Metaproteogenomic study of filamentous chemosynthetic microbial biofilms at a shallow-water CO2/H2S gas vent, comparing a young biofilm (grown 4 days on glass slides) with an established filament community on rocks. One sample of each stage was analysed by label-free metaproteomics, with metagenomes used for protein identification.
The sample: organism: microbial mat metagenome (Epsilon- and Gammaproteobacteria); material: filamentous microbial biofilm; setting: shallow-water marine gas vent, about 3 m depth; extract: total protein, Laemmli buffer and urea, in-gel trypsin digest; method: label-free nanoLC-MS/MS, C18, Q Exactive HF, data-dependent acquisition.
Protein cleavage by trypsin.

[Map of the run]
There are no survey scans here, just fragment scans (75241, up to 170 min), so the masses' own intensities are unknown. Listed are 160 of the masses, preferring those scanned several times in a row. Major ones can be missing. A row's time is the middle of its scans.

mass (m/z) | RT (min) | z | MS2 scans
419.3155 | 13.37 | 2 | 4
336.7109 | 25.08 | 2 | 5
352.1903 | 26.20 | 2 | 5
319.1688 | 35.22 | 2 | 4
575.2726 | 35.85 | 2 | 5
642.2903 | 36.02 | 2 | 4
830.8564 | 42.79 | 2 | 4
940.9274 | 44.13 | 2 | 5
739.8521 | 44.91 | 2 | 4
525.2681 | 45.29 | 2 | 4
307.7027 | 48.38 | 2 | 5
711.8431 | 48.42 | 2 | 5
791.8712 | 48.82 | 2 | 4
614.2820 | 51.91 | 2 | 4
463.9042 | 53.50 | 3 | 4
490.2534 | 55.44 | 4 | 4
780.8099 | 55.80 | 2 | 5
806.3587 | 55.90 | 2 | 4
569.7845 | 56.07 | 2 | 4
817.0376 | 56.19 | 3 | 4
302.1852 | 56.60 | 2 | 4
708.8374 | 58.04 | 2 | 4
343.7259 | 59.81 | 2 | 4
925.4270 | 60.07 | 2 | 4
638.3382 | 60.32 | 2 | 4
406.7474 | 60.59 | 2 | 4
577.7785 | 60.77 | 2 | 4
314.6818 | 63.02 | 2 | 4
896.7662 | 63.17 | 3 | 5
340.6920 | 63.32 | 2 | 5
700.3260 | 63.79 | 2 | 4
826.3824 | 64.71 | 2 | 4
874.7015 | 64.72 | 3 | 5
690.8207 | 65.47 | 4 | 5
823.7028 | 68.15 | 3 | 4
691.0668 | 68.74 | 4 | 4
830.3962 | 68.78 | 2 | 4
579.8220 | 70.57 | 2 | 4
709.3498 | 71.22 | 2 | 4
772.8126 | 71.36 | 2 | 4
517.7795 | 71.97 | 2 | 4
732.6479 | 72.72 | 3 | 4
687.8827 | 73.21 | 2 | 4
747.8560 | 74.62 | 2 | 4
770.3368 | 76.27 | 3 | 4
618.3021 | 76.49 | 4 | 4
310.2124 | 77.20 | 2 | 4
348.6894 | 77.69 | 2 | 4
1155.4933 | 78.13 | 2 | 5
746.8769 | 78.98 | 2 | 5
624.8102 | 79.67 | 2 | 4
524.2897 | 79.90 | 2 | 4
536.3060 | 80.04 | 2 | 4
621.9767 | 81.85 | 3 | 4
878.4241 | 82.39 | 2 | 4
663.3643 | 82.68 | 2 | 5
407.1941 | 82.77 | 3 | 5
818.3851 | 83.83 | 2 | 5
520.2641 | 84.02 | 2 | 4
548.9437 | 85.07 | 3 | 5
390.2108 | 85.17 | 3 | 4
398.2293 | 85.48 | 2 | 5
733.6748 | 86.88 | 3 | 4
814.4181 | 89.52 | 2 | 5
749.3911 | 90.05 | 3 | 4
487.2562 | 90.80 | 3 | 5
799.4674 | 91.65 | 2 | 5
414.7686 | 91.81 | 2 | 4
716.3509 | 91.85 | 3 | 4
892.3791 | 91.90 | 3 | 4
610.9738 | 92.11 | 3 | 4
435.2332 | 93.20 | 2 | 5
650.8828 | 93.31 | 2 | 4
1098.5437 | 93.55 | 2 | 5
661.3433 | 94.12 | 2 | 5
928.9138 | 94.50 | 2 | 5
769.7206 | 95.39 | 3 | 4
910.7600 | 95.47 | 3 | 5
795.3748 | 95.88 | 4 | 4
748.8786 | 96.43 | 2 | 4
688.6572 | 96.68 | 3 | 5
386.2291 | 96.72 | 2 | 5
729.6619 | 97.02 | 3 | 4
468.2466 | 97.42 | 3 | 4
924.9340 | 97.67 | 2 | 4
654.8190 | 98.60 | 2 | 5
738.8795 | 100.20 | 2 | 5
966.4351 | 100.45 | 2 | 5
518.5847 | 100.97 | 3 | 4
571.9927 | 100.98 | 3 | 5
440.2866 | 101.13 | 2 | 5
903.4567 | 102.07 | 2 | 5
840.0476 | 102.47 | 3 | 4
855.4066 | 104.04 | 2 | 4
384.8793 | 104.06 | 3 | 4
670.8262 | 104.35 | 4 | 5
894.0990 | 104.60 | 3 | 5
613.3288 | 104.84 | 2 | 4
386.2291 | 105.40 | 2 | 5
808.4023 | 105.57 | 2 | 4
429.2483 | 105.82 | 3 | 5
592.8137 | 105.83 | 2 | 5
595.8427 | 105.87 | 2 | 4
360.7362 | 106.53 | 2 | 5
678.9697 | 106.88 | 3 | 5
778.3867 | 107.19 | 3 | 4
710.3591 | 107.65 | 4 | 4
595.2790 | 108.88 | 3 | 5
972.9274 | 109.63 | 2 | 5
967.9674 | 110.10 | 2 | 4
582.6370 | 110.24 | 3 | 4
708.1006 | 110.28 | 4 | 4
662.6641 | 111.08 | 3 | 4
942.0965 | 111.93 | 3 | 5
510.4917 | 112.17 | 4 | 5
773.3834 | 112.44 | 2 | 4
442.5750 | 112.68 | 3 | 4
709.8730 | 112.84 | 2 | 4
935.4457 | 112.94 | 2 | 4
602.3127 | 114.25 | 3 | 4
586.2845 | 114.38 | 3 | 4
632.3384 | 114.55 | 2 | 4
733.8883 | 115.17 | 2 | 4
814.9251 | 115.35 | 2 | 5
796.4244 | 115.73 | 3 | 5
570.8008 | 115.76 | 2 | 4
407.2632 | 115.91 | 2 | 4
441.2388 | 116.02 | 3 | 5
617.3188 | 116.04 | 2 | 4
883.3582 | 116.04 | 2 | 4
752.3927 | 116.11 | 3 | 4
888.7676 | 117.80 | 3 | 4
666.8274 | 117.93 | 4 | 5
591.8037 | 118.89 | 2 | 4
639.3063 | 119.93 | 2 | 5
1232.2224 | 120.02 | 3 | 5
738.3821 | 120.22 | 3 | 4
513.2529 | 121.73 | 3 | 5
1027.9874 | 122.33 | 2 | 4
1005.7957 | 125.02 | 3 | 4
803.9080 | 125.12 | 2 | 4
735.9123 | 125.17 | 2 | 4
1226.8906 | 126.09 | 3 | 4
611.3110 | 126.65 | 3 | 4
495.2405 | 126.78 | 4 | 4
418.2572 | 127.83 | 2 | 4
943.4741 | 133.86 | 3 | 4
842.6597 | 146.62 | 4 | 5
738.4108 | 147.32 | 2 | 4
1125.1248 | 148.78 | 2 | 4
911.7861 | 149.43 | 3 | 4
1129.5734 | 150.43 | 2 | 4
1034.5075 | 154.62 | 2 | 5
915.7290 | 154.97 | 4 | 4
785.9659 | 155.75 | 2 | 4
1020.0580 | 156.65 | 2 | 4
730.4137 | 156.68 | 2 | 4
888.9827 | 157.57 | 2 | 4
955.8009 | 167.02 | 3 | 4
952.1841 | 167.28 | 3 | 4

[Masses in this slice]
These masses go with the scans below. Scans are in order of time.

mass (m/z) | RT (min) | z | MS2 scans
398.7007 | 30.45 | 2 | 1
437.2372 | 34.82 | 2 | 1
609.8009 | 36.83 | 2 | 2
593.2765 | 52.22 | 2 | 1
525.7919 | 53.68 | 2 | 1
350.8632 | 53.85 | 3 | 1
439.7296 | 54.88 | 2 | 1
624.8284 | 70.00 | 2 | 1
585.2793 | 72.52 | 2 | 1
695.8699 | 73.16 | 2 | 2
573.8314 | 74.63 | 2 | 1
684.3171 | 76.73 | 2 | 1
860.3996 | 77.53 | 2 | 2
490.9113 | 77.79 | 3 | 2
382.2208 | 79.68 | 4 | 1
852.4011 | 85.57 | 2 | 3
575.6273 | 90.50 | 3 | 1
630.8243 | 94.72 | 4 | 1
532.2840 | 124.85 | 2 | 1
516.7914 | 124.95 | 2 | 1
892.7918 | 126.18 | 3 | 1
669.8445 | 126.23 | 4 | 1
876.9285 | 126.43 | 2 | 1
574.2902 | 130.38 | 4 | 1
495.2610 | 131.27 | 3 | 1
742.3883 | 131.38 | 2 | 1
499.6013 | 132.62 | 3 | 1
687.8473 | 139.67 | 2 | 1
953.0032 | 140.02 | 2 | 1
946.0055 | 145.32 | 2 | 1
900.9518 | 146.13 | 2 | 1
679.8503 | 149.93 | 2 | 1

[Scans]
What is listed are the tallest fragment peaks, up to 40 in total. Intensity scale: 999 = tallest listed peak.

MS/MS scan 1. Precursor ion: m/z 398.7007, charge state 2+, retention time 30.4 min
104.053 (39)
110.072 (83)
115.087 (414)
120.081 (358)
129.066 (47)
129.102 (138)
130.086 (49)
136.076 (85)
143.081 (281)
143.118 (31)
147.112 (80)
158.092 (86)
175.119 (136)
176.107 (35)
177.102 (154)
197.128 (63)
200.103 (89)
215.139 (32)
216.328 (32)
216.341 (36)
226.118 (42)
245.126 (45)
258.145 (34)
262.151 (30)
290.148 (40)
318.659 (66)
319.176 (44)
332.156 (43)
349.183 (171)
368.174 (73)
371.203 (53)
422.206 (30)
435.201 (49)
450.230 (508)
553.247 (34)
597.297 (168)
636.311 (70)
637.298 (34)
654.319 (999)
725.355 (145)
Likeliest peptide: AAGFTSSR
Chance of being right: 99%
Lower-ranked matches: nothing close
Labelled peaks: y1 (175.119), y2 (262.151), y3 (349.183), y4 (450.230), y5 (597.297), y6 (654.319), y7 (725.355), b2 (143.081), b3 (200.103), y1-NH3 (158.092), y2-NH3 (245.126), y3-NH3 (332.156), y5-H2O^2+ (290.148), y6-H2O (636.311), y6-NH3 (637.298), y6-H2O^2+ (318.659), a2 (115.087), internal AG (129.066), imm(F) (120.081)

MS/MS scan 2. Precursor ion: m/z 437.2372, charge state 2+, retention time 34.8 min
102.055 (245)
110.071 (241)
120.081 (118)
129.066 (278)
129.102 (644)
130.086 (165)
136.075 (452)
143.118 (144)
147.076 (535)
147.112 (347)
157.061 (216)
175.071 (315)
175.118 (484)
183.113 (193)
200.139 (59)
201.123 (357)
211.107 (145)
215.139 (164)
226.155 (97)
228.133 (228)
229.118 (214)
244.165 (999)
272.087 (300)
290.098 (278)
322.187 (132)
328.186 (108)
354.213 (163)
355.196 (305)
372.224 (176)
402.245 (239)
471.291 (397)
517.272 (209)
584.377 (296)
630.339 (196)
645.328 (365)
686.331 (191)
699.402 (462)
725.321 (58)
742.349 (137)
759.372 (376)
Likeliest peptide: SSDIVQPK
Chance of being right: 99%
Lower-ranked matches: nothing close
Labelled peaks: y1 (147.112), y2 (244.165), y3 (372.224), y4 (471.291), y5 (584.377), y6 (699.402), b2 (175.071), b3 (290.098), y1-H2O (129.102), y1-NH3 (130.086), y2-H2O (226.155), y3-H2O (354.213), y3-NH3 (355.196), b2-H2O (157.061), b3-H2O (272.087), a2 (147.076), internal VQ-CO (200.139), internal DI-CO (201.123), internal VQ (228.133), internal DI (229.118), internal DIV (328.186)

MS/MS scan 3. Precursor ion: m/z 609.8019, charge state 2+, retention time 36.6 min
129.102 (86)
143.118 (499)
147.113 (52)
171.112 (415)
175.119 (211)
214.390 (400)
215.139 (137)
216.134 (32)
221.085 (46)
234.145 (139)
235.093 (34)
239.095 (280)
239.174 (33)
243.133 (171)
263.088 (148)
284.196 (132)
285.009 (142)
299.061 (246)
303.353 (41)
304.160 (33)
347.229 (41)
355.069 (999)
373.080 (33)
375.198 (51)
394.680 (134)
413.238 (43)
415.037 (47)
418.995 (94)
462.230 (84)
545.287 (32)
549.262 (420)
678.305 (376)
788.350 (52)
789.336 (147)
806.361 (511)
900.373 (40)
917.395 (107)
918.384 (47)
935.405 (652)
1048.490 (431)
Likeliest peptide: AVIESE[+14.0157]NSAER
Chance of being right: 85%
Lower-ranked matches: nothing close
Labelled peaks: y1 (175.119), y2 (304.160), y3 (375.198), y4 (462.230), y7 (806.361), y8 (935.405), y9 (1048.490), b2 (171.112), b3 (284.196), b4 (413.238), y7-H2O (788.350), y7-NH3 (789.336), y7-H2O^2+ (394.680), y8-H2O (917.395), y8-NH3 (918.384), a2 (143.118), internal IE-CO (215.139), internal IE (243.133)

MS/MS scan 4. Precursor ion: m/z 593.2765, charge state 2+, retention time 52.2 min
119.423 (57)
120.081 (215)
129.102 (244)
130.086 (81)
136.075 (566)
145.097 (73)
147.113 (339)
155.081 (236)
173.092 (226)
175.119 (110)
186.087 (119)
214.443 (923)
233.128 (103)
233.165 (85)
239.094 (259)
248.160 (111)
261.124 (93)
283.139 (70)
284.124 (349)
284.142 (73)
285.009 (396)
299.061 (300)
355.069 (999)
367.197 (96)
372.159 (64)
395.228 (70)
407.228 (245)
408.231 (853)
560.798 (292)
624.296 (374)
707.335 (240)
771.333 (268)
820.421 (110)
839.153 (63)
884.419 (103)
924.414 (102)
Likeliest peptide: ATEIM[+15.9949]GGDFTK
Chance of being right: 99%
Lower-ranked matches: nothing close
Labelled peaks: y1 (147.113), y2 (248.160), y3 (395.228), y5^2+ (284.142), y6 (624.296), y7 (771.333), y8 (884.419), b2 (173.092), y1-H2O (129.102), y1-NH3 (130.086), y7-CH4SO (707.335), y8-CH4SO (820.421), b2-H2O (155.081), b3-H2O (284.124), a2 (145.097), imm(F) (120.081)

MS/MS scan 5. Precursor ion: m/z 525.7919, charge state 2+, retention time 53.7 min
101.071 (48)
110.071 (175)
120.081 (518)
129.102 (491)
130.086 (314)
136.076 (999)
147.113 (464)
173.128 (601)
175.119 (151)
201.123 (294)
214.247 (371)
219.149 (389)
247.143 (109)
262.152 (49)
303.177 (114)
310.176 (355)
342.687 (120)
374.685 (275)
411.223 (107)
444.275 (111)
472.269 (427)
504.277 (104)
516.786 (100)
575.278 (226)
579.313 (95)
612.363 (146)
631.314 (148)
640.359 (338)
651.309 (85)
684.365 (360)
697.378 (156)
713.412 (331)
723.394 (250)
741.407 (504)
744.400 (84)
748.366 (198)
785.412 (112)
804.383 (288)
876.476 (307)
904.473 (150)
Likeliest peptide: RMAIPATYK
Chance of being right: 95%
Lower-ranked matches: nothing close
Labelled peaks: y1 (147.113), y2 (310.176), y3 (411.223), y5 (579.313), b4 (472.269), b6 (640.359), b7 (741.407), b8 (904.473), y1-H2O (129.102), y1-NH3 (130.086), b7-H2O (723.394), a4 (444.275), a6 (612.363), a7 (713.412), a8 (876.476), p-H2O^2+ (516.786), imm(Y) (136.076)

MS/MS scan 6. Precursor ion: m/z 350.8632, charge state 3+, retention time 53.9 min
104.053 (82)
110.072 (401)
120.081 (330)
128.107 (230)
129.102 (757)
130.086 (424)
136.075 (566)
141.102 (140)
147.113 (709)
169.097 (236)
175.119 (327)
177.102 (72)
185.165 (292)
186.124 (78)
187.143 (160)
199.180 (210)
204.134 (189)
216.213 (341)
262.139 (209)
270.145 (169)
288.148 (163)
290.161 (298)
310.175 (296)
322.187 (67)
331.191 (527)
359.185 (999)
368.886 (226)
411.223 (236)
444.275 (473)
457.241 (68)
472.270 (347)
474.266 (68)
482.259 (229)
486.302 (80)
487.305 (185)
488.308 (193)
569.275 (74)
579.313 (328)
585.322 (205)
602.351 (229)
The same neutral mass as scan 5, in a different charge state and at about the same time. Shared peaks include that scan's b4, y1, y2, y3 and y5.
Likeliest peptide: RMAIPATYK
Chance of being right: 99%
Lower-ranked matches: nothing close
Labelled peaks: y1 (147.113), y2 (310.175), y3 (411.223), y4 (482.259), y5 (579.313), y5^2+ (290.161), b2 (288.148), b3 (359.185), b4 (472.270), y1-H2O (129.102), y1-NH3 (130.086), a3 (331.191), a4 (444.275), internal PA-CO (141.102), internal PA (169.097), internal PAT (270.145), imm(M) (104.053), imm(Y) (136.075)

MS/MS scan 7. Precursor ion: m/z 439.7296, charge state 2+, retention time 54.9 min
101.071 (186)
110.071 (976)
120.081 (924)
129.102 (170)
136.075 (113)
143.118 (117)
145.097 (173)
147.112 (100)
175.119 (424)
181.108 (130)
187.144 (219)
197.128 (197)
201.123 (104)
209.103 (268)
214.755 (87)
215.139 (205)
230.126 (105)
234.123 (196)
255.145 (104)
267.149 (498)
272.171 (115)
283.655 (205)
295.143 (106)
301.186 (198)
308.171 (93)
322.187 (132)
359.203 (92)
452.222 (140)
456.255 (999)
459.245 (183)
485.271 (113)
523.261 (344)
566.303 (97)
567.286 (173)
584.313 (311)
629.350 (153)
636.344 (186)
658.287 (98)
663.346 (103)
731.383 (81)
Likeliest peptide: FFQPSPR
Chance of being right: 98%
Lower-ranked matches: nothing close
Labelled peaks: y1 (175.119), y2 (272.171), y3 (359.203), y4 (456.255), y5 (584.313), y6 (731.383), b2 (295.143), y2-NH3 (255.145), y5-H2O (566.303), y5-NH3 (567.286), y5-H2O^2+ (283.655), a2 (267.149), imm(Q) (101.071), imm(F) (120.081)

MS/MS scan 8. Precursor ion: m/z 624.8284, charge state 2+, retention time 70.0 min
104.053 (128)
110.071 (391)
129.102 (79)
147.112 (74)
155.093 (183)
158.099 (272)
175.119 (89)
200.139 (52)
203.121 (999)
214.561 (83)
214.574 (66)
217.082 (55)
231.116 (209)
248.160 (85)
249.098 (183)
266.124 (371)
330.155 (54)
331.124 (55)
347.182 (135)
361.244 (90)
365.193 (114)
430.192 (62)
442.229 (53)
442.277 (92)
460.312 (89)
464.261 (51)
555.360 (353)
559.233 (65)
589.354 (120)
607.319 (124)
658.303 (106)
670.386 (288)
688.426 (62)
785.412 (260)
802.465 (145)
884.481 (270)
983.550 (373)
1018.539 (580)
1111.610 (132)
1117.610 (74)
Likeliest peptide: MVSENVEVITK
Chance of being right: 99%
Lower-ranked matches: nothing close
Labelled peaks: y1 (147.112), y2 (248.160), y3 (361.244), y4 (460.312), y5 (589.354), y6 (688.426), y7 (802.465), y9 (1018.539), y10 (1117.610), b2 (231.116), y1-H2O (129.102), a2 (203.121), internal SEN (331.124), internal VSEN (430.192), internal NVEV (442.229), imm(M) (104.053)

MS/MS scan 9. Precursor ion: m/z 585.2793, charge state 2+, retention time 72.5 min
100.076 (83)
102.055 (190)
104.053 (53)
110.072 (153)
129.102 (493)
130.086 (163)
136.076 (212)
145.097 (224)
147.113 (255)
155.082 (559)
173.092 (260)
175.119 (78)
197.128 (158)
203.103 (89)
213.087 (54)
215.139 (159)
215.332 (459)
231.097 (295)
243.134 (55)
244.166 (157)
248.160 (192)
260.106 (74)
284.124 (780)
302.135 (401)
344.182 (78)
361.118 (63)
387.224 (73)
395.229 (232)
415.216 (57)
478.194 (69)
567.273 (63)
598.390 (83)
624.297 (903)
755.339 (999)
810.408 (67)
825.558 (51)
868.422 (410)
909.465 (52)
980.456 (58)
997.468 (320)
Against scan 4, this peptide measures about 15.99 Da lighter. Recurring here: that scan's b2, y1, y2, y3 and y6. Shifted by that mass: that scan's y7 to 755.339, y8 to 868.422.
Likeliest peptide: ATEIMGGDFTK
Chance of being right: 99%
Lower-ranked matches: nothing close
Labelled peaks: y1 (147.113), y2 (248.160), y3 (395.229), y5 (567.273), y6 (624.297), y7 (755.339), y8 (868.422), y9 (997.468), b2 (173.092), b3 (302.135), b4 (415.216), y1-H2O (129.102), y1-NH3 (130.086), b2-H2O (155.082), b3-H2O (284.124), a2 (145.097), a4 (387.224), internal TE-CO (203.103), internal TE-H2O (213.087), internal EI-CO (215.139), internal TE (231.097), internal EI (243.134), internal TEI (344.182), internal MGGD (361.118), imm(E) (102.055), imm(M) (104.053)

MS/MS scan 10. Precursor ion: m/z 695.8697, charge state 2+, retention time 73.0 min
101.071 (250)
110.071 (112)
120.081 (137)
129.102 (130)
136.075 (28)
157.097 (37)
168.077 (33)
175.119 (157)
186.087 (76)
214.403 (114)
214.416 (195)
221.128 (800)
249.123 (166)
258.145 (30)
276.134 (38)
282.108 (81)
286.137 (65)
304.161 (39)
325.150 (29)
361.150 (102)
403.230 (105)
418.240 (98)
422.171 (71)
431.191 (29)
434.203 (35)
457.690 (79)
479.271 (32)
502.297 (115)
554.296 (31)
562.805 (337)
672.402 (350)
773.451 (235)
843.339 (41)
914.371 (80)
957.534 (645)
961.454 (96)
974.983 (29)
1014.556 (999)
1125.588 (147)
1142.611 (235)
Likeliest peptide: TFQGP[+15.9949]ATGIVVER
Chance of being right: 75%
Lower-ranked matches: nothing close
Labelled peaks: y1 (175.119), y2 (304.161), y3 (403.230), y4 (502.297), y6 (672.402), y7 (773.451), y9 (957.534), y9^2+ (479.271), y10 (1014.556), y11 (1142.611), b2 (249.123), b4 (434.203), y11-NH3 (1125.588), y11-H2O^2+ (562.805), a2 (221.128), internal QG (186.087), internal FQ (276.134), internal P[+15.9949]AT (286.137), imm(Q) (101.071), imm(F) (120.081)

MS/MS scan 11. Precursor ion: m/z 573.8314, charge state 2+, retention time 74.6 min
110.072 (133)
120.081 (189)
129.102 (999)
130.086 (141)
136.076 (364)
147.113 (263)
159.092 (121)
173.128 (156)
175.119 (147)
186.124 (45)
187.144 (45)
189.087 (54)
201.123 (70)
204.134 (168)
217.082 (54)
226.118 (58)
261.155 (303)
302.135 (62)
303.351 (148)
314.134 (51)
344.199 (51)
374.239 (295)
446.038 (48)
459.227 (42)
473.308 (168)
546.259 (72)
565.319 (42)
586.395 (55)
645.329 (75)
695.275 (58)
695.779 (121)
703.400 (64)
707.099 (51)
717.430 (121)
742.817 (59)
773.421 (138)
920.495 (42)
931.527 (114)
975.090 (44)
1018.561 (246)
Likeliest peptide: KADVM[+15.9949]IVIGGK
Chance of being right: 99%
Lower-ranked matches: nothing close
Labelled peaks: y1 (147.113), y2 (204.134), y3 (261.155), y4 (374.239), y5 (473.308), y6 (586.395), y10 (1018.561), b7 (773.421), y1-H2O (129.102), y1-NH3 (130.086), y2-H2O (186.124), p-NH3^2+ (565.319)

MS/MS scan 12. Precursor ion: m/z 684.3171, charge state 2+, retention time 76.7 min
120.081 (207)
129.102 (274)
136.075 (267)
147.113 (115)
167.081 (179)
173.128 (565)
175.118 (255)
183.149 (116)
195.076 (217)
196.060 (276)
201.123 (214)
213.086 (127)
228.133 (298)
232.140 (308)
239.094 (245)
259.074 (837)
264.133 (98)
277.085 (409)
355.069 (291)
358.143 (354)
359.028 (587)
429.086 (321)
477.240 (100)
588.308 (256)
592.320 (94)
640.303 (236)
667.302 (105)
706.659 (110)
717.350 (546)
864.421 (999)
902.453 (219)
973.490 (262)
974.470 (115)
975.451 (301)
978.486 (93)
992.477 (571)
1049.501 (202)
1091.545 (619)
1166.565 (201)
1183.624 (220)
Likeliest peptide: unassigned

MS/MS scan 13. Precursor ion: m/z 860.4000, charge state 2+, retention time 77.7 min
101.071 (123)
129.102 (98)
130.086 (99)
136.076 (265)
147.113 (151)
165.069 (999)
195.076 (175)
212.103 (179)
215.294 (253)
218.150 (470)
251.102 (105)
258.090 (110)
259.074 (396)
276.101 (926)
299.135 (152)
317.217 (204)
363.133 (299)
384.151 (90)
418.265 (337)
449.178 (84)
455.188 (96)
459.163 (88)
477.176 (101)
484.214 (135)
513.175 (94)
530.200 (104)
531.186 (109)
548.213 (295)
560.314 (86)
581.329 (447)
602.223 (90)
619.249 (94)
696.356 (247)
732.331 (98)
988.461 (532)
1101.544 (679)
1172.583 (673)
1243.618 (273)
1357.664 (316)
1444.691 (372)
Likeliest peptide: M[+15.9949]QSNAALEYDYTVAK
Chance of being right: 99%
Lower-ranked matches: nothing close
Labelled peaks: y1 (147.113), y2 (218.150), y3 (317.217), y4 (418.265), y5 (581.329), y6 (696.356), y8 (988.461), y9 (1101.544), y10 (1172.583), y11 (1243.618), y12 (1357.664), y13 (1444.691), b2 (276.101), b3 (363.133), b4 (477.176), b5 (548.213), b6 (619.249), b7 (732.331), y1-H2O (129.102), y1-NH3 (130.086), b2-CH4SO (212.103), b2-H2O (258.090), b2-NH3 (259.074), b3-CH4SO (299.135), b4-H2O (459.163), b5-CH4SO (484.214), b5-H2O (530.200), b5-NH3 (531.186), b6-NH3 (602.223), a4 (449.178), imm(Q) (101.071), imm(Y) (136.076)

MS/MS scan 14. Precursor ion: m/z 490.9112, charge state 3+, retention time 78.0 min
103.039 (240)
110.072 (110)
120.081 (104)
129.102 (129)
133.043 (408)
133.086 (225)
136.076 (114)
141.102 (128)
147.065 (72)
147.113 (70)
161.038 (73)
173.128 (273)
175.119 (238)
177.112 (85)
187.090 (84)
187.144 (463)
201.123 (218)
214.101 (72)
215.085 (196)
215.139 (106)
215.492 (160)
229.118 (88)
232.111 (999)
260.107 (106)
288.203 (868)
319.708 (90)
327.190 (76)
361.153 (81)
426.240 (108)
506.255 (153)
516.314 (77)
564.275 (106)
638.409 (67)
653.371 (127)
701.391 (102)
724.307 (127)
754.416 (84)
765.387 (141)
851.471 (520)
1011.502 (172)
Likeliest peptide: C[+57.0215]VTVC[+57.0215]PTHIDIR
Chance of being right: 99%
Lower-ranked matches: nothing close
Labelled peaks: y1 (175.119), y2 (288.203), y4 (516.314), y5 (653.371), y5^2+ (327.190), y6 (754.416), y7 (851.471), y7^2+ (426.240), y8 (1011.502), y8^2+ (506.255), b2 (260.107), b3 (361.153), a1 (133.043), a2 (232.111), internal VT-CO (173.128), internal VT (201.123), internal ID (229.118), internal PTHID (564.275), imm(H) (110.072)

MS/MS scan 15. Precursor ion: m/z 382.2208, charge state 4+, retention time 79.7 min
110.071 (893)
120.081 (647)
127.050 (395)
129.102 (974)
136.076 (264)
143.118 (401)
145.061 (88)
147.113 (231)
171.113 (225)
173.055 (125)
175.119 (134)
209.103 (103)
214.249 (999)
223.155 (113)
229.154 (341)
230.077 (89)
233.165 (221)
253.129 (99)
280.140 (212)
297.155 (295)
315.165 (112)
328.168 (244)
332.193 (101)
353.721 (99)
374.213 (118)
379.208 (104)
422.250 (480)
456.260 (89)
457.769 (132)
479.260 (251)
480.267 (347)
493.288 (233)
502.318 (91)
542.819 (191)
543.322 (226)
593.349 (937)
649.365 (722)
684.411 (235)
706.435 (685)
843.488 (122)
Likeliest peptide: VGDGLVAAHIIARPH
Chance of being right: 99%
Lower-ranked matches: nothing close
Labelled peaks: y2 (253.129), y4 (480.267), y5 (593.349), y6 (706.435), y6^2+ (353.721), y7 (843.488), y7^2+ (422.250), y8^2+ (457.769), y9^2+ (493.288), y10^2+ (542.819), a2 (129.102), internal GL-CO (143.118), internal GD-CO (145.061), internal GL (171.113), internal GD (173.055), internal AH (209.103), internal GDG (230.077), internal AAH (280.140), internal VAAH (379.208), imm(H) (110.071), y10^2+ isotope (543.322)

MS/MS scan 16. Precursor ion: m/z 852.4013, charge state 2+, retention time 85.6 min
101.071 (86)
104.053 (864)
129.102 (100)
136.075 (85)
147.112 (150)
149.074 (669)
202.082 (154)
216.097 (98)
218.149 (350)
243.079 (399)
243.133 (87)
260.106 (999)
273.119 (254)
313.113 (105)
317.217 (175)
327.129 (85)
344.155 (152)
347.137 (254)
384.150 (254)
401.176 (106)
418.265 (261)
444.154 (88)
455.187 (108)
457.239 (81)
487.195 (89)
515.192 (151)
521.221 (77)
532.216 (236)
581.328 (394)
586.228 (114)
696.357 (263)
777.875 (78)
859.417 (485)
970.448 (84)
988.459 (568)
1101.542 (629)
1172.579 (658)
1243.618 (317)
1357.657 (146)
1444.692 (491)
Relative to scan 13, this peptide measures about 16.00 Da lighter. Recurring here: that scan's y5, y6, y8, y9, y10, y11, y12 and y13. Moved by the same mass: scan 13's b2 to 260.106, b3 to 347.137, b5 to 532.216.
Likeliest peptide: MQSNAALEYDYTVAK
Chance of being right: 99%
Lower-ranked matches: nothing close
Labelled peaks: y1 (147.112), y2 (218.149), y3 (317.217), y4 (418.265), y5 (581.328), y6 (696.357), y7 (859.417), y8 (988.459), y9 (1101.542), y10 (1172.579), y11 (1243.618), y12 (1357.657), y13 (1444.692), b2 (260.106), b3 (347.137), b5 (532.216), y1-H2O (129.102), y8-H2O (970.448), y14-H2O^2+ (777.875), b2-NH3 (243.079), b4-NH3 (444.154), b5-NH3 (515.192), b6-NH3 (586.228), internal SN (202.082), internal QS (216.097), internal LE (243.133), internal SNA (273.119), internal SNAA (344.155), internal QSNA (401.176), internal LEYD (521.221), imm(Q) (101.071), imm(M) (104.053), imm(Y) (136.075)

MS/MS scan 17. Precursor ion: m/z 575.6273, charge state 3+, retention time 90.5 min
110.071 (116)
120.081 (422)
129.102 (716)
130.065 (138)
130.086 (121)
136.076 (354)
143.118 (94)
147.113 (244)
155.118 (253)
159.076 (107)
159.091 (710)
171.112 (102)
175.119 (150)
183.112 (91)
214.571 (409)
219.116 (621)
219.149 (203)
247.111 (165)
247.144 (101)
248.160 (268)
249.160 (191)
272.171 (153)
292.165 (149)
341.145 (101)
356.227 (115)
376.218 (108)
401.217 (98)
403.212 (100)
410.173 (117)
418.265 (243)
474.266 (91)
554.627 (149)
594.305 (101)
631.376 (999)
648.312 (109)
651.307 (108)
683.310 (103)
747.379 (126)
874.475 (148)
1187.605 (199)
Likeliest peptide: M[+15.9949]VYKPTDGWGGVGLTK
Chance of being right: 99%
Lower-ranked matches: nothing close
Labelled peaks: y1 (147.113), y2 (248.160), y4 (418.265), y7 (631.376), y9 (874.475), y12 (1187.605), y12^2+ (594.305), b2 (247.111), b3 (410.173), y1-H2O (129.102), y1-NH3 (130.086), b2-CH4SO (183.112), a2 (219.116), internal GL-CO (143.118), internal GL (171.112), internal YK (292.165), imm(Y) (136.076), imm(W) (159.091)

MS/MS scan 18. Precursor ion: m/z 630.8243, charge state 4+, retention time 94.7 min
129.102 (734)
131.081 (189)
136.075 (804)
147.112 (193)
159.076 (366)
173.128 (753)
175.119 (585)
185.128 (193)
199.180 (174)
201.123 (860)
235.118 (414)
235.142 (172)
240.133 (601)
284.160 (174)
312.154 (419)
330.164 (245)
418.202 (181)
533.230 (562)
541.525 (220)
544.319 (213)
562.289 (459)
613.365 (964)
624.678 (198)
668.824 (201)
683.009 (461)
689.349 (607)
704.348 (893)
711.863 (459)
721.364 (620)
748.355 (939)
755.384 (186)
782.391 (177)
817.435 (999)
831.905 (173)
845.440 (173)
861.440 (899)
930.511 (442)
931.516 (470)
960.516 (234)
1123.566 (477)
Likeliest peptide: GTVTPHTKFEAEVYVLSKDEGGR
Chance of being right: 90%
Lower-ranked matches: nothing close
Labelled peaks: y1 (175.119), y4 (418.202), y5 (533.230), y7 (748.355), y8 (861.440), y9 (960.516), y10 (1123.566), y10^2+ (562.289), y13^2+ (711.863), y19^3+ (721.364), b2 (159.076), b3-H2O (240.133), a2 (131.081), internal TV-CO (173.128), internal TV (201.123), internal PH (235.118), imm(Y) (136.075)

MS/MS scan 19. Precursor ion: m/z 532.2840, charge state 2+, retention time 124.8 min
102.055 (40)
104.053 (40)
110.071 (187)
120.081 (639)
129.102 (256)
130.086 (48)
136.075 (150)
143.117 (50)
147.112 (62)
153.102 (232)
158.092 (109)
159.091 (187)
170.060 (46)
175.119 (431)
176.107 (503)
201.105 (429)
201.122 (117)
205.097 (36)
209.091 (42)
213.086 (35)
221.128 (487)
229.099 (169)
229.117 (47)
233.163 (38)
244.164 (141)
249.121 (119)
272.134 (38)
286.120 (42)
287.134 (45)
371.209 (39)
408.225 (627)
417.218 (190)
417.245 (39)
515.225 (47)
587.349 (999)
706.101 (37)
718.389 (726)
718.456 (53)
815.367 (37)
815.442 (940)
Likeliest peptide: FTPMGLLER
Chance of being right: 98%
Lower-ranked matches: nothing close
Labelled peaks: y1 (175.119), y3 (417.245), y5 (587.349), y6 (718.389), y7 (815.442), y7^2+ (408.225), b2 (249.121), y1-NH3 (158.092), y2-NH3 (287.134), a2 (221.128), internal PM-CO (201.105), internal PM (229.099), internal PMG (286.120), imm(E) (102.055), imm(M) (104.053), imm(F) (120.081)

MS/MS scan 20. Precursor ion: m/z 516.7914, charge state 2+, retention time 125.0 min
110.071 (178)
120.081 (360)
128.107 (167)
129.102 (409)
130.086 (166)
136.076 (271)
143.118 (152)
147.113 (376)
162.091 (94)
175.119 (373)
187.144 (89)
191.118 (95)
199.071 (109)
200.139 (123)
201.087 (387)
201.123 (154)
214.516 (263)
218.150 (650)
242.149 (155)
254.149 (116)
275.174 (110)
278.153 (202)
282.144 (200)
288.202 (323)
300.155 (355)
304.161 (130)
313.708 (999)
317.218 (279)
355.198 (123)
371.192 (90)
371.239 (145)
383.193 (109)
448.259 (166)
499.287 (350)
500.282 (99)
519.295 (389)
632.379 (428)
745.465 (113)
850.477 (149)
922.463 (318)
Likeliest peptide: ESALLAGLMK
Chance of being right: 98%
Lower-ranked matches: nothing close
Labelled peaks: y1 (147.113), y2 (278.153), y4 (448.259), y5 (519.295), y6 (632.379), y7 (745.465), y1-H2O (129.102), y1-NH3 (130.086), b2-H2O (199.071), b4-H2O (383.193), internal LAG (242.149)

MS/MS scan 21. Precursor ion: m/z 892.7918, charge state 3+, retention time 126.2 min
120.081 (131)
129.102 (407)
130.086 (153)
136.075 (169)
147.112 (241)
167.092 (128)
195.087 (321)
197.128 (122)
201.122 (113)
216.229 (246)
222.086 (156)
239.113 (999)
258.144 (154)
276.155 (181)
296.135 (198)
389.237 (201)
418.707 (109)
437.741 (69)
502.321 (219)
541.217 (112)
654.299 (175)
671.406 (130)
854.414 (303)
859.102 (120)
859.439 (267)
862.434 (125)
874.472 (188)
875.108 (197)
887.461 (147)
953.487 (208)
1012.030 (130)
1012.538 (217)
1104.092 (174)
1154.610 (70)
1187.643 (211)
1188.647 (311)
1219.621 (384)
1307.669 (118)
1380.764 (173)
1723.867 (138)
Likeliest peptide: THGMNITVVTSTENDKEAFVLLEK
Chance of being right: 90%
Lower-ranked matches: nothing close
Labelled peaks: y1 (147.112), y2 (276.155), y3 (389.237), y4 (502.321), y15 (1723.867), y15^2+ (862.434), y18^2+ (1012.030), y22^2+ (1219.621), y23^3+ (859.102), b2 (239.113), b3 (296.135), b5 (541.217), b6 (654.299), b8 (854.414), b9 (953.487), y1-H2O (129.102), y1-NH3 (130.086), y2-H2O (258.144), b8-H2O^2+ (418.707), internal HG-CO (167.092), internal HG (195.087), internal TV (201.122), imm(F) (120.081), y23^3+ isotope (859.439), y18^2+ isotope (1012.538)

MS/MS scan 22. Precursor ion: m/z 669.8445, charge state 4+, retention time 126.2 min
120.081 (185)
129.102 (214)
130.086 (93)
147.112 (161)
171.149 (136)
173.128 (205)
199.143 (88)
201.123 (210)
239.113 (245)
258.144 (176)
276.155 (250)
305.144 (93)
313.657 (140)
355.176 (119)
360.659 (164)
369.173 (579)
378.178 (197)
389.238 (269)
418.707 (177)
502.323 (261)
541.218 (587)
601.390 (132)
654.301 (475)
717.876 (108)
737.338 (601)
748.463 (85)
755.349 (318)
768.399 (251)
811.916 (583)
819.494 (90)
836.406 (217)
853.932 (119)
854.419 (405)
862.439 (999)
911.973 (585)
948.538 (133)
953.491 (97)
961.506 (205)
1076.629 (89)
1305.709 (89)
The same neutral mass as scan 21, in a different charge state and at about the same time. Recurring here: that scan's b6, b8, b9, y1, y2, y3, y4 and y15^2+.
Likeliest peptide: THGMNITVVTSTENDKEAFVLLEK
Chance of being right: 99%
Lower-ranked matches: nothing close
Labelled peaks: y1 (147.112), y2 (276.155), y3 (389.238), y4 (502.323), y5 (601.390), y6 (748.463), y7 (819.494), y8 (948.538), y9 (1076.629), y11 (1305.709), y12^2+ (717.876), y13^2+ (768.399), y14^2+ (811.916), y15^2+ (862.439), y16^2+ (911.973), y17^2+ (961.506), b2 (239.113), b5 (541.218), b6 (654.301), b7 (755.349), b7^2+ (378.178), b8 (854.419), b9 (953.491), y1-H2O (129.102), y1-NH3 (130.086), y2-H2O (258.144), y15-NH3^2+ (853.932), b7-H2O (737.338), b7-H2O^2+ (369.173), b8-H2O (836.406), b8-H2O^2+ (418.707), internal VV-CO (171.149), internal TV-CO (173.128), internal VV (199.143), internal TV (201.123), imm(F) (120.081)

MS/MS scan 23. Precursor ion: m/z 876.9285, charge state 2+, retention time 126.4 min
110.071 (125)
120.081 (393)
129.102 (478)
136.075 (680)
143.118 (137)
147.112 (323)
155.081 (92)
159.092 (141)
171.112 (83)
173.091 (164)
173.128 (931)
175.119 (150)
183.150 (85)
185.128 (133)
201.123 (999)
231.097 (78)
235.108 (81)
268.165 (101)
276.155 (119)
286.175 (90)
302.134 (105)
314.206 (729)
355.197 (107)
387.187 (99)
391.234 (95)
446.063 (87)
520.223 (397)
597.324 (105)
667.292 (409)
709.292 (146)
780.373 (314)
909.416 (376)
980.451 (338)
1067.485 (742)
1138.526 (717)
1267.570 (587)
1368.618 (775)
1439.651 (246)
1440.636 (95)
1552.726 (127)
Likeliest peptide: SILATEASAELFDEEK
Chance of being right: 99%
Lower-ranked matches: nothing close
Labelled peaks: y1 (147.112), y2 (276.155), y4 (520.223), y5 (667.292), y6 (780.373), y7 (909.416), y8 (980.451), y9 (1067.485), y10 (1138.526), y11 (1267.570), y12 (1368.618), y13 (1439.651), y14 (1552.726), b2 (201.123), b3 (314.206), y1-H2O (129.102), y3-H2O (387.187), b6-H2O (597.324), a2 (173.128), internal AT-H2O (155.081), internal AT (173.091), internal LA (185.128), internal TE (231.097), internal LAT-H2O (268.165), internal LAT (286.175), internal ATE (302.134), imm(F) (120.081)

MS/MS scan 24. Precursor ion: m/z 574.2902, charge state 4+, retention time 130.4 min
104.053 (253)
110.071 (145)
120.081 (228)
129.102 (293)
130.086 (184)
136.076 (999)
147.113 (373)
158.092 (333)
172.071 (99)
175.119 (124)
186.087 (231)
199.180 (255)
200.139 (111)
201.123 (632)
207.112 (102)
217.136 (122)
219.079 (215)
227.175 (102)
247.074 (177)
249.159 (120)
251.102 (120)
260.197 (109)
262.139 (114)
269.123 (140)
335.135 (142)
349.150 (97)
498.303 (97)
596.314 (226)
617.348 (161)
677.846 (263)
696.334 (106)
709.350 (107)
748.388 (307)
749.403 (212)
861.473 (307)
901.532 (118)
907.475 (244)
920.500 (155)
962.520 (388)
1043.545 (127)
Likeliest peptide: YANVYAMLYANLGNTHHTIK
Chance of being right: 90%
Lower-ranked matches: nothing close
Labelled peaks: y1 (147.113), y2 (260.197), y4 (498.303), y8 (907.475), b3 (349.150), y1-H2O (129.102), y1-NH3 (130.086), y5-H2O (617.348), a2 (207.112), imm(M) (104.053), imm(H) (110.071), imm(Y) (136.076)

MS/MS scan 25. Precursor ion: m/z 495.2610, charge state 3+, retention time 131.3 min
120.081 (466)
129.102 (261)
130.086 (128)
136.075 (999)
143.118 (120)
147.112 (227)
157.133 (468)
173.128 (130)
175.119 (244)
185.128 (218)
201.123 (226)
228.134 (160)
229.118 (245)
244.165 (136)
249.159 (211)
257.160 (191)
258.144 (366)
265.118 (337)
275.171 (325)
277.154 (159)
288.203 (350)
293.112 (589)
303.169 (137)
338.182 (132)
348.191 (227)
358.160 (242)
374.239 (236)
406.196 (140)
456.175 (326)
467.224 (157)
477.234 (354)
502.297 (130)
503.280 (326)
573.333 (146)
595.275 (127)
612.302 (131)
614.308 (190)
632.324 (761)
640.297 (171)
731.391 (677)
Likeliest peptide: ALYEYIVEEVQK
Chance of being right: 99%
Lower-ranked matches: nothing close
Labelled peaks: y1 (147.112), y2 (275.171), y3 (374.239), y4 (503.280), y5 (632.324), y6 (731.391), b2 (185.128), b3 (348.191), b4 (477.234), b5 (640.297), y1-H2O (129.102), y1-NH3 (130.086), y2-H2O (257.160), y2-NH3 (258.144), y5-H2O (614.308), a2 (157.133), a5 (612.302), internal VE-CO (201.123), internal VQ (228.134), internal VE (229.118), internal LY-CO (249.159), internal YE-CO (265.118), internal LY (277.154), internal YE (293.112), internal VEE (358.160), internal LYE (406.196), internal YEY (456.175), imm(Y) (136.075)

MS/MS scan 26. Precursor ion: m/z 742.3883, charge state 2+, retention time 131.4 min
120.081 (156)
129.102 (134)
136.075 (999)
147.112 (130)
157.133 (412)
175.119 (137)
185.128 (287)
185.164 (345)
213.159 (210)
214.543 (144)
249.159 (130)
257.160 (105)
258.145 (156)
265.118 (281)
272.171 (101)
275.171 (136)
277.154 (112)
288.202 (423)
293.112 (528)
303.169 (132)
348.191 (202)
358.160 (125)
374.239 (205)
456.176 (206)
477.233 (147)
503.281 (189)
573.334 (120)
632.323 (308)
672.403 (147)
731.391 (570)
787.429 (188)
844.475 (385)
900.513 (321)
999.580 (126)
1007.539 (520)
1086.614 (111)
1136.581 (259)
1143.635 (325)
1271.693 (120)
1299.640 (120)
The same neutral mass as scan 25, at another charge and at about the same time. Recurring here: scan 25's b3, b4, y1, y2, y3, y4, y5 and y6.
Likeliest peptide: ALYEYIVEEVQK
Chance of being right: 99%
Lower-ranked matches: nothing close
Labelled peaks: y1 (147.112), y2 (275.171), y3 (374.239), y4 (503.281), y5 (632.323), y6 (731.391), y7 (844.475), y8 (1007.539), y9 (1136.581), y10 (1299.640), b2 (185.128), b3 (348.191), b4 (477.233), y1-H2O (129.102), y2-H2O (257.160), y2-NH3 (258.145), a2 (157.133), internal IV-CO (185.164), internal IV (213.159), internal LY-CO (249.159), internal YE-CO (265.118), internal LY (277.154), internal YE (293.112), internal VEE (358.160), internal YEY (456.176), imm(Y) (136.075)

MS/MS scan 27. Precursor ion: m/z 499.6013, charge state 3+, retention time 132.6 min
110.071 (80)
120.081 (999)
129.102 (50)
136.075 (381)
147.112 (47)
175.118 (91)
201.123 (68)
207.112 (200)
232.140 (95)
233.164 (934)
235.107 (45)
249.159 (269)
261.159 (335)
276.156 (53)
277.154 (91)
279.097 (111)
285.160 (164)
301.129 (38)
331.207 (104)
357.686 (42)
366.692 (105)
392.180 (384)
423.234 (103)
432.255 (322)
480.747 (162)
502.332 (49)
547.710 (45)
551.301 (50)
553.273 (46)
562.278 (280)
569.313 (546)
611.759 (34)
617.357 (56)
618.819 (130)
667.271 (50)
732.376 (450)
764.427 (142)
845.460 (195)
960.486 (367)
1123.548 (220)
Likeliest peptide: LFLYDLYHTVGR
Chance of being right: 99%
Lower-ranked matches: nothing close
Labelled peaks: y1 (175.118), y2 (232.140), y3 (331.207), y4 (432.255), y5 (569.313), y5^2+ (285.160), y6 (732.376), y6^2+ (366.692), y7 (845.460), y7^2+ (423.234), y8 (960.486), y8^2+ (480.747), y9 (1123.548), y9^2+ (562.278), y10^2+ (618.819), b2 (261.159), y5-H2O (551.301), y5-H2O^2+ (276.156), y6-H2O^2+ (357.686), y9-H2O^2+ (553.273), a2 (233.164), internal TV (201.123), internal LY-CO (249.159), internal LY (277.154), internal YD (279.097), internal YH (301.129), internal LYD (392.180), imm(H) (110.071), imm(F) (120.081), imm(Y) (136.075)

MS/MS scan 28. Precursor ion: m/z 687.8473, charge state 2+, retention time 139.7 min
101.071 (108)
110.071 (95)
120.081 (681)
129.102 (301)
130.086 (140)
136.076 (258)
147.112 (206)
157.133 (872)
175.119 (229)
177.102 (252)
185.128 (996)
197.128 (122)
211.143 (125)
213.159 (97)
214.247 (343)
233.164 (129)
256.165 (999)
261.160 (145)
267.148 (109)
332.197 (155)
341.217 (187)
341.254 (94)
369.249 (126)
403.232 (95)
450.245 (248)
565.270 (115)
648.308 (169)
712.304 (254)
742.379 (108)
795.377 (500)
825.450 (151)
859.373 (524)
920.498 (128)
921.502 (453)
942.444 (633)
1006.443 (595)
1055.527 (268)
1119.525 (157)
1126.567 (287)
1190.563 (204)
Likeliest peptide: ALALFFM[+15.9949]DQFR
Chance of being right: 99%
Lower-ranked matches: nothing close
Labelled peaks: y1 (175.119), y3 (450.245), y4 (565.270), y5 (712.304), y6 (859.373), y7 (1006.443), y8 (1119.525), y9 (1190.563), b2 (185.128), b3 (256.165), b4 (369.249), y5-CH4SO (648.308), y6-CH4SO (795.377), y7-CH4SO (942.444), y8-CH4SO (1055.527), y9-CH4SO (1126.567), a2 (157.133), a4 (341.254), internal LF-CO (233.164), internal LF (261.160), internal ALF (332.197), imm(Q) (101.071), imm(F) (120.081)

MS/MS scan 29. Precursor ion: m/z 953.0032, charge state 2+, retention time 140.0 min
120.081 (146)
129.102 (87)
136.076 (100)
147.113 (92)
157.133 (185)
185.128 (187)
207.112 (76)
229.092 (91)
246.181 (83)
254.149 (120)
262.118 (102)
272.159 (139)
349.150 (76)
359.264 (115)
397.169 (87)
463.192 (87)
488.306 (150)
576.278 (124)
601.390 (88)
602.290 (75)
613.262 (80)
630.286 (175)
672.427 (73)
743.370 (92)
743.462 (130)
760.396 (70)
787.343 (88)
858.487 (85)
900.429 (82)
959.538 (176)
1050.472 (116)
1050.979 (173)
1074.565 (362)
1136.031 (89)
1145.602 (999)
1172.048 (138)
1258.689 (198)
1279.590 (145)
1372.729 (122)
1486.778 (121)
Likeliest peptide: ALSFNNIADTDAALELVK
Chance of being right: 99%
Lower-ranked matches: nothing close
Labelled peaks: y1 (147.113), y2 (246.181), y3 (359.264), y4 (488.306), y5 (601.390), y6 (672.427), y7 (743.462), y8 (858.487), y9 (959.538), y10 (1074.565), y11 (1145.602), y12 (1258.689), y13 (1372.729), y14 (1486.778), b2 (185.128), b3 (272.159), b7 (760.396), y1-H2O (129.102), b3-H2O (254.149), b6-NH3 (630.286), b7-NH3 (743.370), a2 (157.133), internal NN (229.092), internal FN (262.118), internal SFN (349.150), internal SFNN (463.192), imm(F) (120.081)

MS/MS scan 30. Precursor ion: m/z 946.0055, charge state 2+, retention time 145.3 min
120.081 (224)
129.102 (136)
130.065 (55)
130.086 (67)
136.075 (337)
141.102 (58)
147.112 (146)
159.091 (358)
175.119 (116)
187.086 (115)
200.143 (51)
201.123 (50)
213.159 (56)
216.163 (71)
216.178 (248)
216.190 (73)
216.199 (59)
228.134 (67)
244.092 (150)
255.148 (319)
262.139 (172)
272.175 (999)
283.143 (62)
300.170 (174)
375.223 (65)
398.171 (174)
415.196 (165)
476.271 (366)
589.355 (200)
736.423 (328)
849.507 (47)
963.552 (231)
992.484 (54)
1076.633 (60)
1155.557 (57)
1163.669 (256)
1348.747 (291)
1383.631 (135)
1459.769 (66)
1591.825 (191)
Likeliest peptide: WIDQGQSLNIFITLDK
Chance of being right: 55%
Lower-ranked matches: WLDQGQSLNIFITLDK (45%)
The I/L forms fit the peaks equally well.
Labelled peaks, taking the likeliest candidate: y1 (147.112), y2 (262.139), y3 (375.223), y4 (476.271), y5 (589.355), y6 (736.423), y7 (849.507), y8 (963.552), y9 (1076.633), y10 (1163.669), y12 (1348.747), y14 (1591.825), b2 (300.170), b3 (415.196), y1-H2O (129.102), y1-NH3 (130.086), y13-NH3 (1459.769), a2 (272.175), internal SL (201.123), internal LN (228.134), internal DQ (244.092), imm(F) (120.081), imm(W) (159.091)

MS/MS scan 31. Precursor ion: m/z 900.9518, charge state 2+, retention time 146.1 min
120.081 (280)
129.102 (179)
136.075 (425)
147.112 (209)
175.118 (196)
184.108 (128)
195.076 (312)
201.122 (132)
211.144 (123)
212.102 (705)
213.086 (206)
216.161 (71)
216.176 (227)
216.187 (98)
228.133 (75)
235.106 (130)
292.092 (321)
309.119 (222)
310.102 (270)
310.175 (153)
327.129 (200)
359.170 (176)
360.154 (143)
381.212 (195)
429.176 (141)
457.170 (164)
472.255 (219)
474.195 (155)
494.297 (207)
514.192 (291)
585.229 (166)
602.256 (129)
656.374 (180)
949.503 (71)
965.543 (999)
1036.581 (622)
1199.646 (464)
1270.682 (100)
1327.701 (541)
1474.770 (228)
Likeliest peptide: NPDFGAYAPFNLLAYK
Chance of being right: 99%
Lower-ranked matches: nothing close
Labelled peaks: y1 (147.112), y2 (310.175), y3 (381.212), y4 (494.297), y8 (965.543), y9 (1036.581), y10 (1199.646), y11 (1270.682), y12 (1327.701), y13 (1474.770), b2 (212.102), b3 (327.129), b4 (474.195), b6 (602.256), y1-H2O (129.102), b2-NH3 (195.076), b3-H2O (309.119), b3-NH3 (310.102), b4-NH3 (457.170), b5-NH3 (514.192), b6-NH3 (585.229), a2 (184.108), internal PD (213.086), internal NL (228.133), internal AY (235.106), internal PFN (359.170), internal PDF (360.154), internal PFNL (472.255), internal PFNLLA (656.374), imm(F) (120.081), imm(Y) (136.075)

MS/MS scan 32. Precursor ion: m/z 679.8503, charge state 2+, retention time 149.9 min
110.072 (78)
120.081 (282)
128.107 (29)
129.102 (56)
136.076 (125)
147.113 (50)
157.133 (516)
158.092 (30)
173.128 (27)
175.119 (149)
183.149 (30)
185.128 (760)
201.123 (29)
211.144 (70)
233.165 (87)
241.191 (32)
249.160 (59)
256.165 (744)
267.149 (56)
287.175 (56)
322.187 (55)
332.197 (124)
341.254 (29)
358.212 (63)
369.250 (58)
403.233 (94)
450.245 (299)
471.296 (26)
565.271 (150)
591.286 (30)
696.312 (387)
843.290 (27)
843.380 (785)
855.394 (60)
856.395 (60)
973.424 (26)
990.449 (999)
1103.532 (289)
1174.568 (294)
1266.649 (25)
Relative to scan 28, this peptide measures about 15.99 Da lighter. Recurring here: scan 28's b2, b3, b4, y1, y3 and y4. Shifted by that mass: scan 28's y5 to 696.312, y6 to 843.380, y7 to 990.449, y8 to 1103.532, y9 to 1174.568.
Likeliest peptide: ALALFFMDQFR
Chance of being right: 99%
Lower-ranked matches: nothing close
Labelled peaks: y1 (175.119), y2 (322.187), y3 (450.245), y4 (565.271), y5 (696.312), y6 (843.380), y7 (990.449), y8 (1103.532), y9 (1174.568), b2 (185.128), b3 (256.165), b4 (369.250), y1-NH3 (158.092), y7-NH3 (973.424), a2 (157.133), a4 (341.254), internal ALF (332.197), imm(F) (120.081)

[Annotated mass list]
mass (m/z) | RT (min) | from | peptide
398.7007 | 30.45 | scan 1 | AAGFTSSR
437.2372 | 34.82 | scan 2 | SSDIVQPK
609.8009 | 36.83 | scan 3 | AVIESE[+14.0157]NSAER
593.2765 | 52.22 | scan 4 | ATEIM[+15.9949]GGDFTK
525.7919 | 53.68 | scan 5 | RMAIPATYK
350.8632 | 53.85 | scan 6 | RMAIPATYK
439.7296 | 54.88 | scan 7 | FFQPSPR
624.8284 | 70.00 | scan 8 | MVSENVEVITK
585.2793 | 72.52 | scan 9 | ATEIMGGDFTK
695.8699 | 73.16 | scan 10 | TFQGP[+15.9949]ATGIVVER (uncertain)
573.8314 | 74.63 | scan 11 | KADVM[+15.9949]IVIGGK
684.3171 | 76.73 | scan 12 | unknown
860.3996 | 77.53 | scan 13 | M[+15.9949]QSNAALEYDYTVAK
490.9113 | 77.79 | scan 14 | C[+57.0215]VTVC[+57.0215]PTHIDIR
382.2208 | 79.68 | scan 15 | VGDGLVAAHIIARPH
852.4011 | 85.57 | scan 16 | MQSNAALEYDYTVAK
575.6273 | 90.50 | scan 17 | M[+15.9949]VYKPTDGWGGVGLTK
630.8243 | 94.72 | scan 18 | GTVTPHTKFEAEVYVLSKDEGGR
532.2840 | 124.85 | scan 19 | FTPMGLLER
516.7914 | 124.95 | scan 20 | ESALLAGLMK
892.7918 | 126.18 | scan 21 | THGMNITVVTSTENDKEAFVLLEK
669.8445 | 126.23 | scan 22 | THGMNITVVTSTENDKEAFVLLEK
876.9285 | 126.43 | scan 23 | SILATEASAELFDEEK
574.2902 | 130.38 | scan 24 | YANVYAMLYANLGNTHHTIK
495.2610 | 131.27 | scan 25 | ALYEYIVEEVQK
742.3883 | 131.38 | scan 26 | ALYEYIVEEVQK
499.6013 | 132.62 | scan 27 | LFLYDLYHTVGR
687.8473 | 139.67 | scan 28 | ALALFFM[+15.9949]DQFR
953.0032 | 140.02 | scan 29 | ALSFNNIADTDAALELVK
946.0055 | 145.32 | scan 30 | WIDQGQSLNIFITLDK (I or L uncertain)
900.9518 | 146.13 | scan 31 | NPDFGAYAPFNLLAYK
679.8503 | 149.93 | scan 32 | ALALFFMDQFR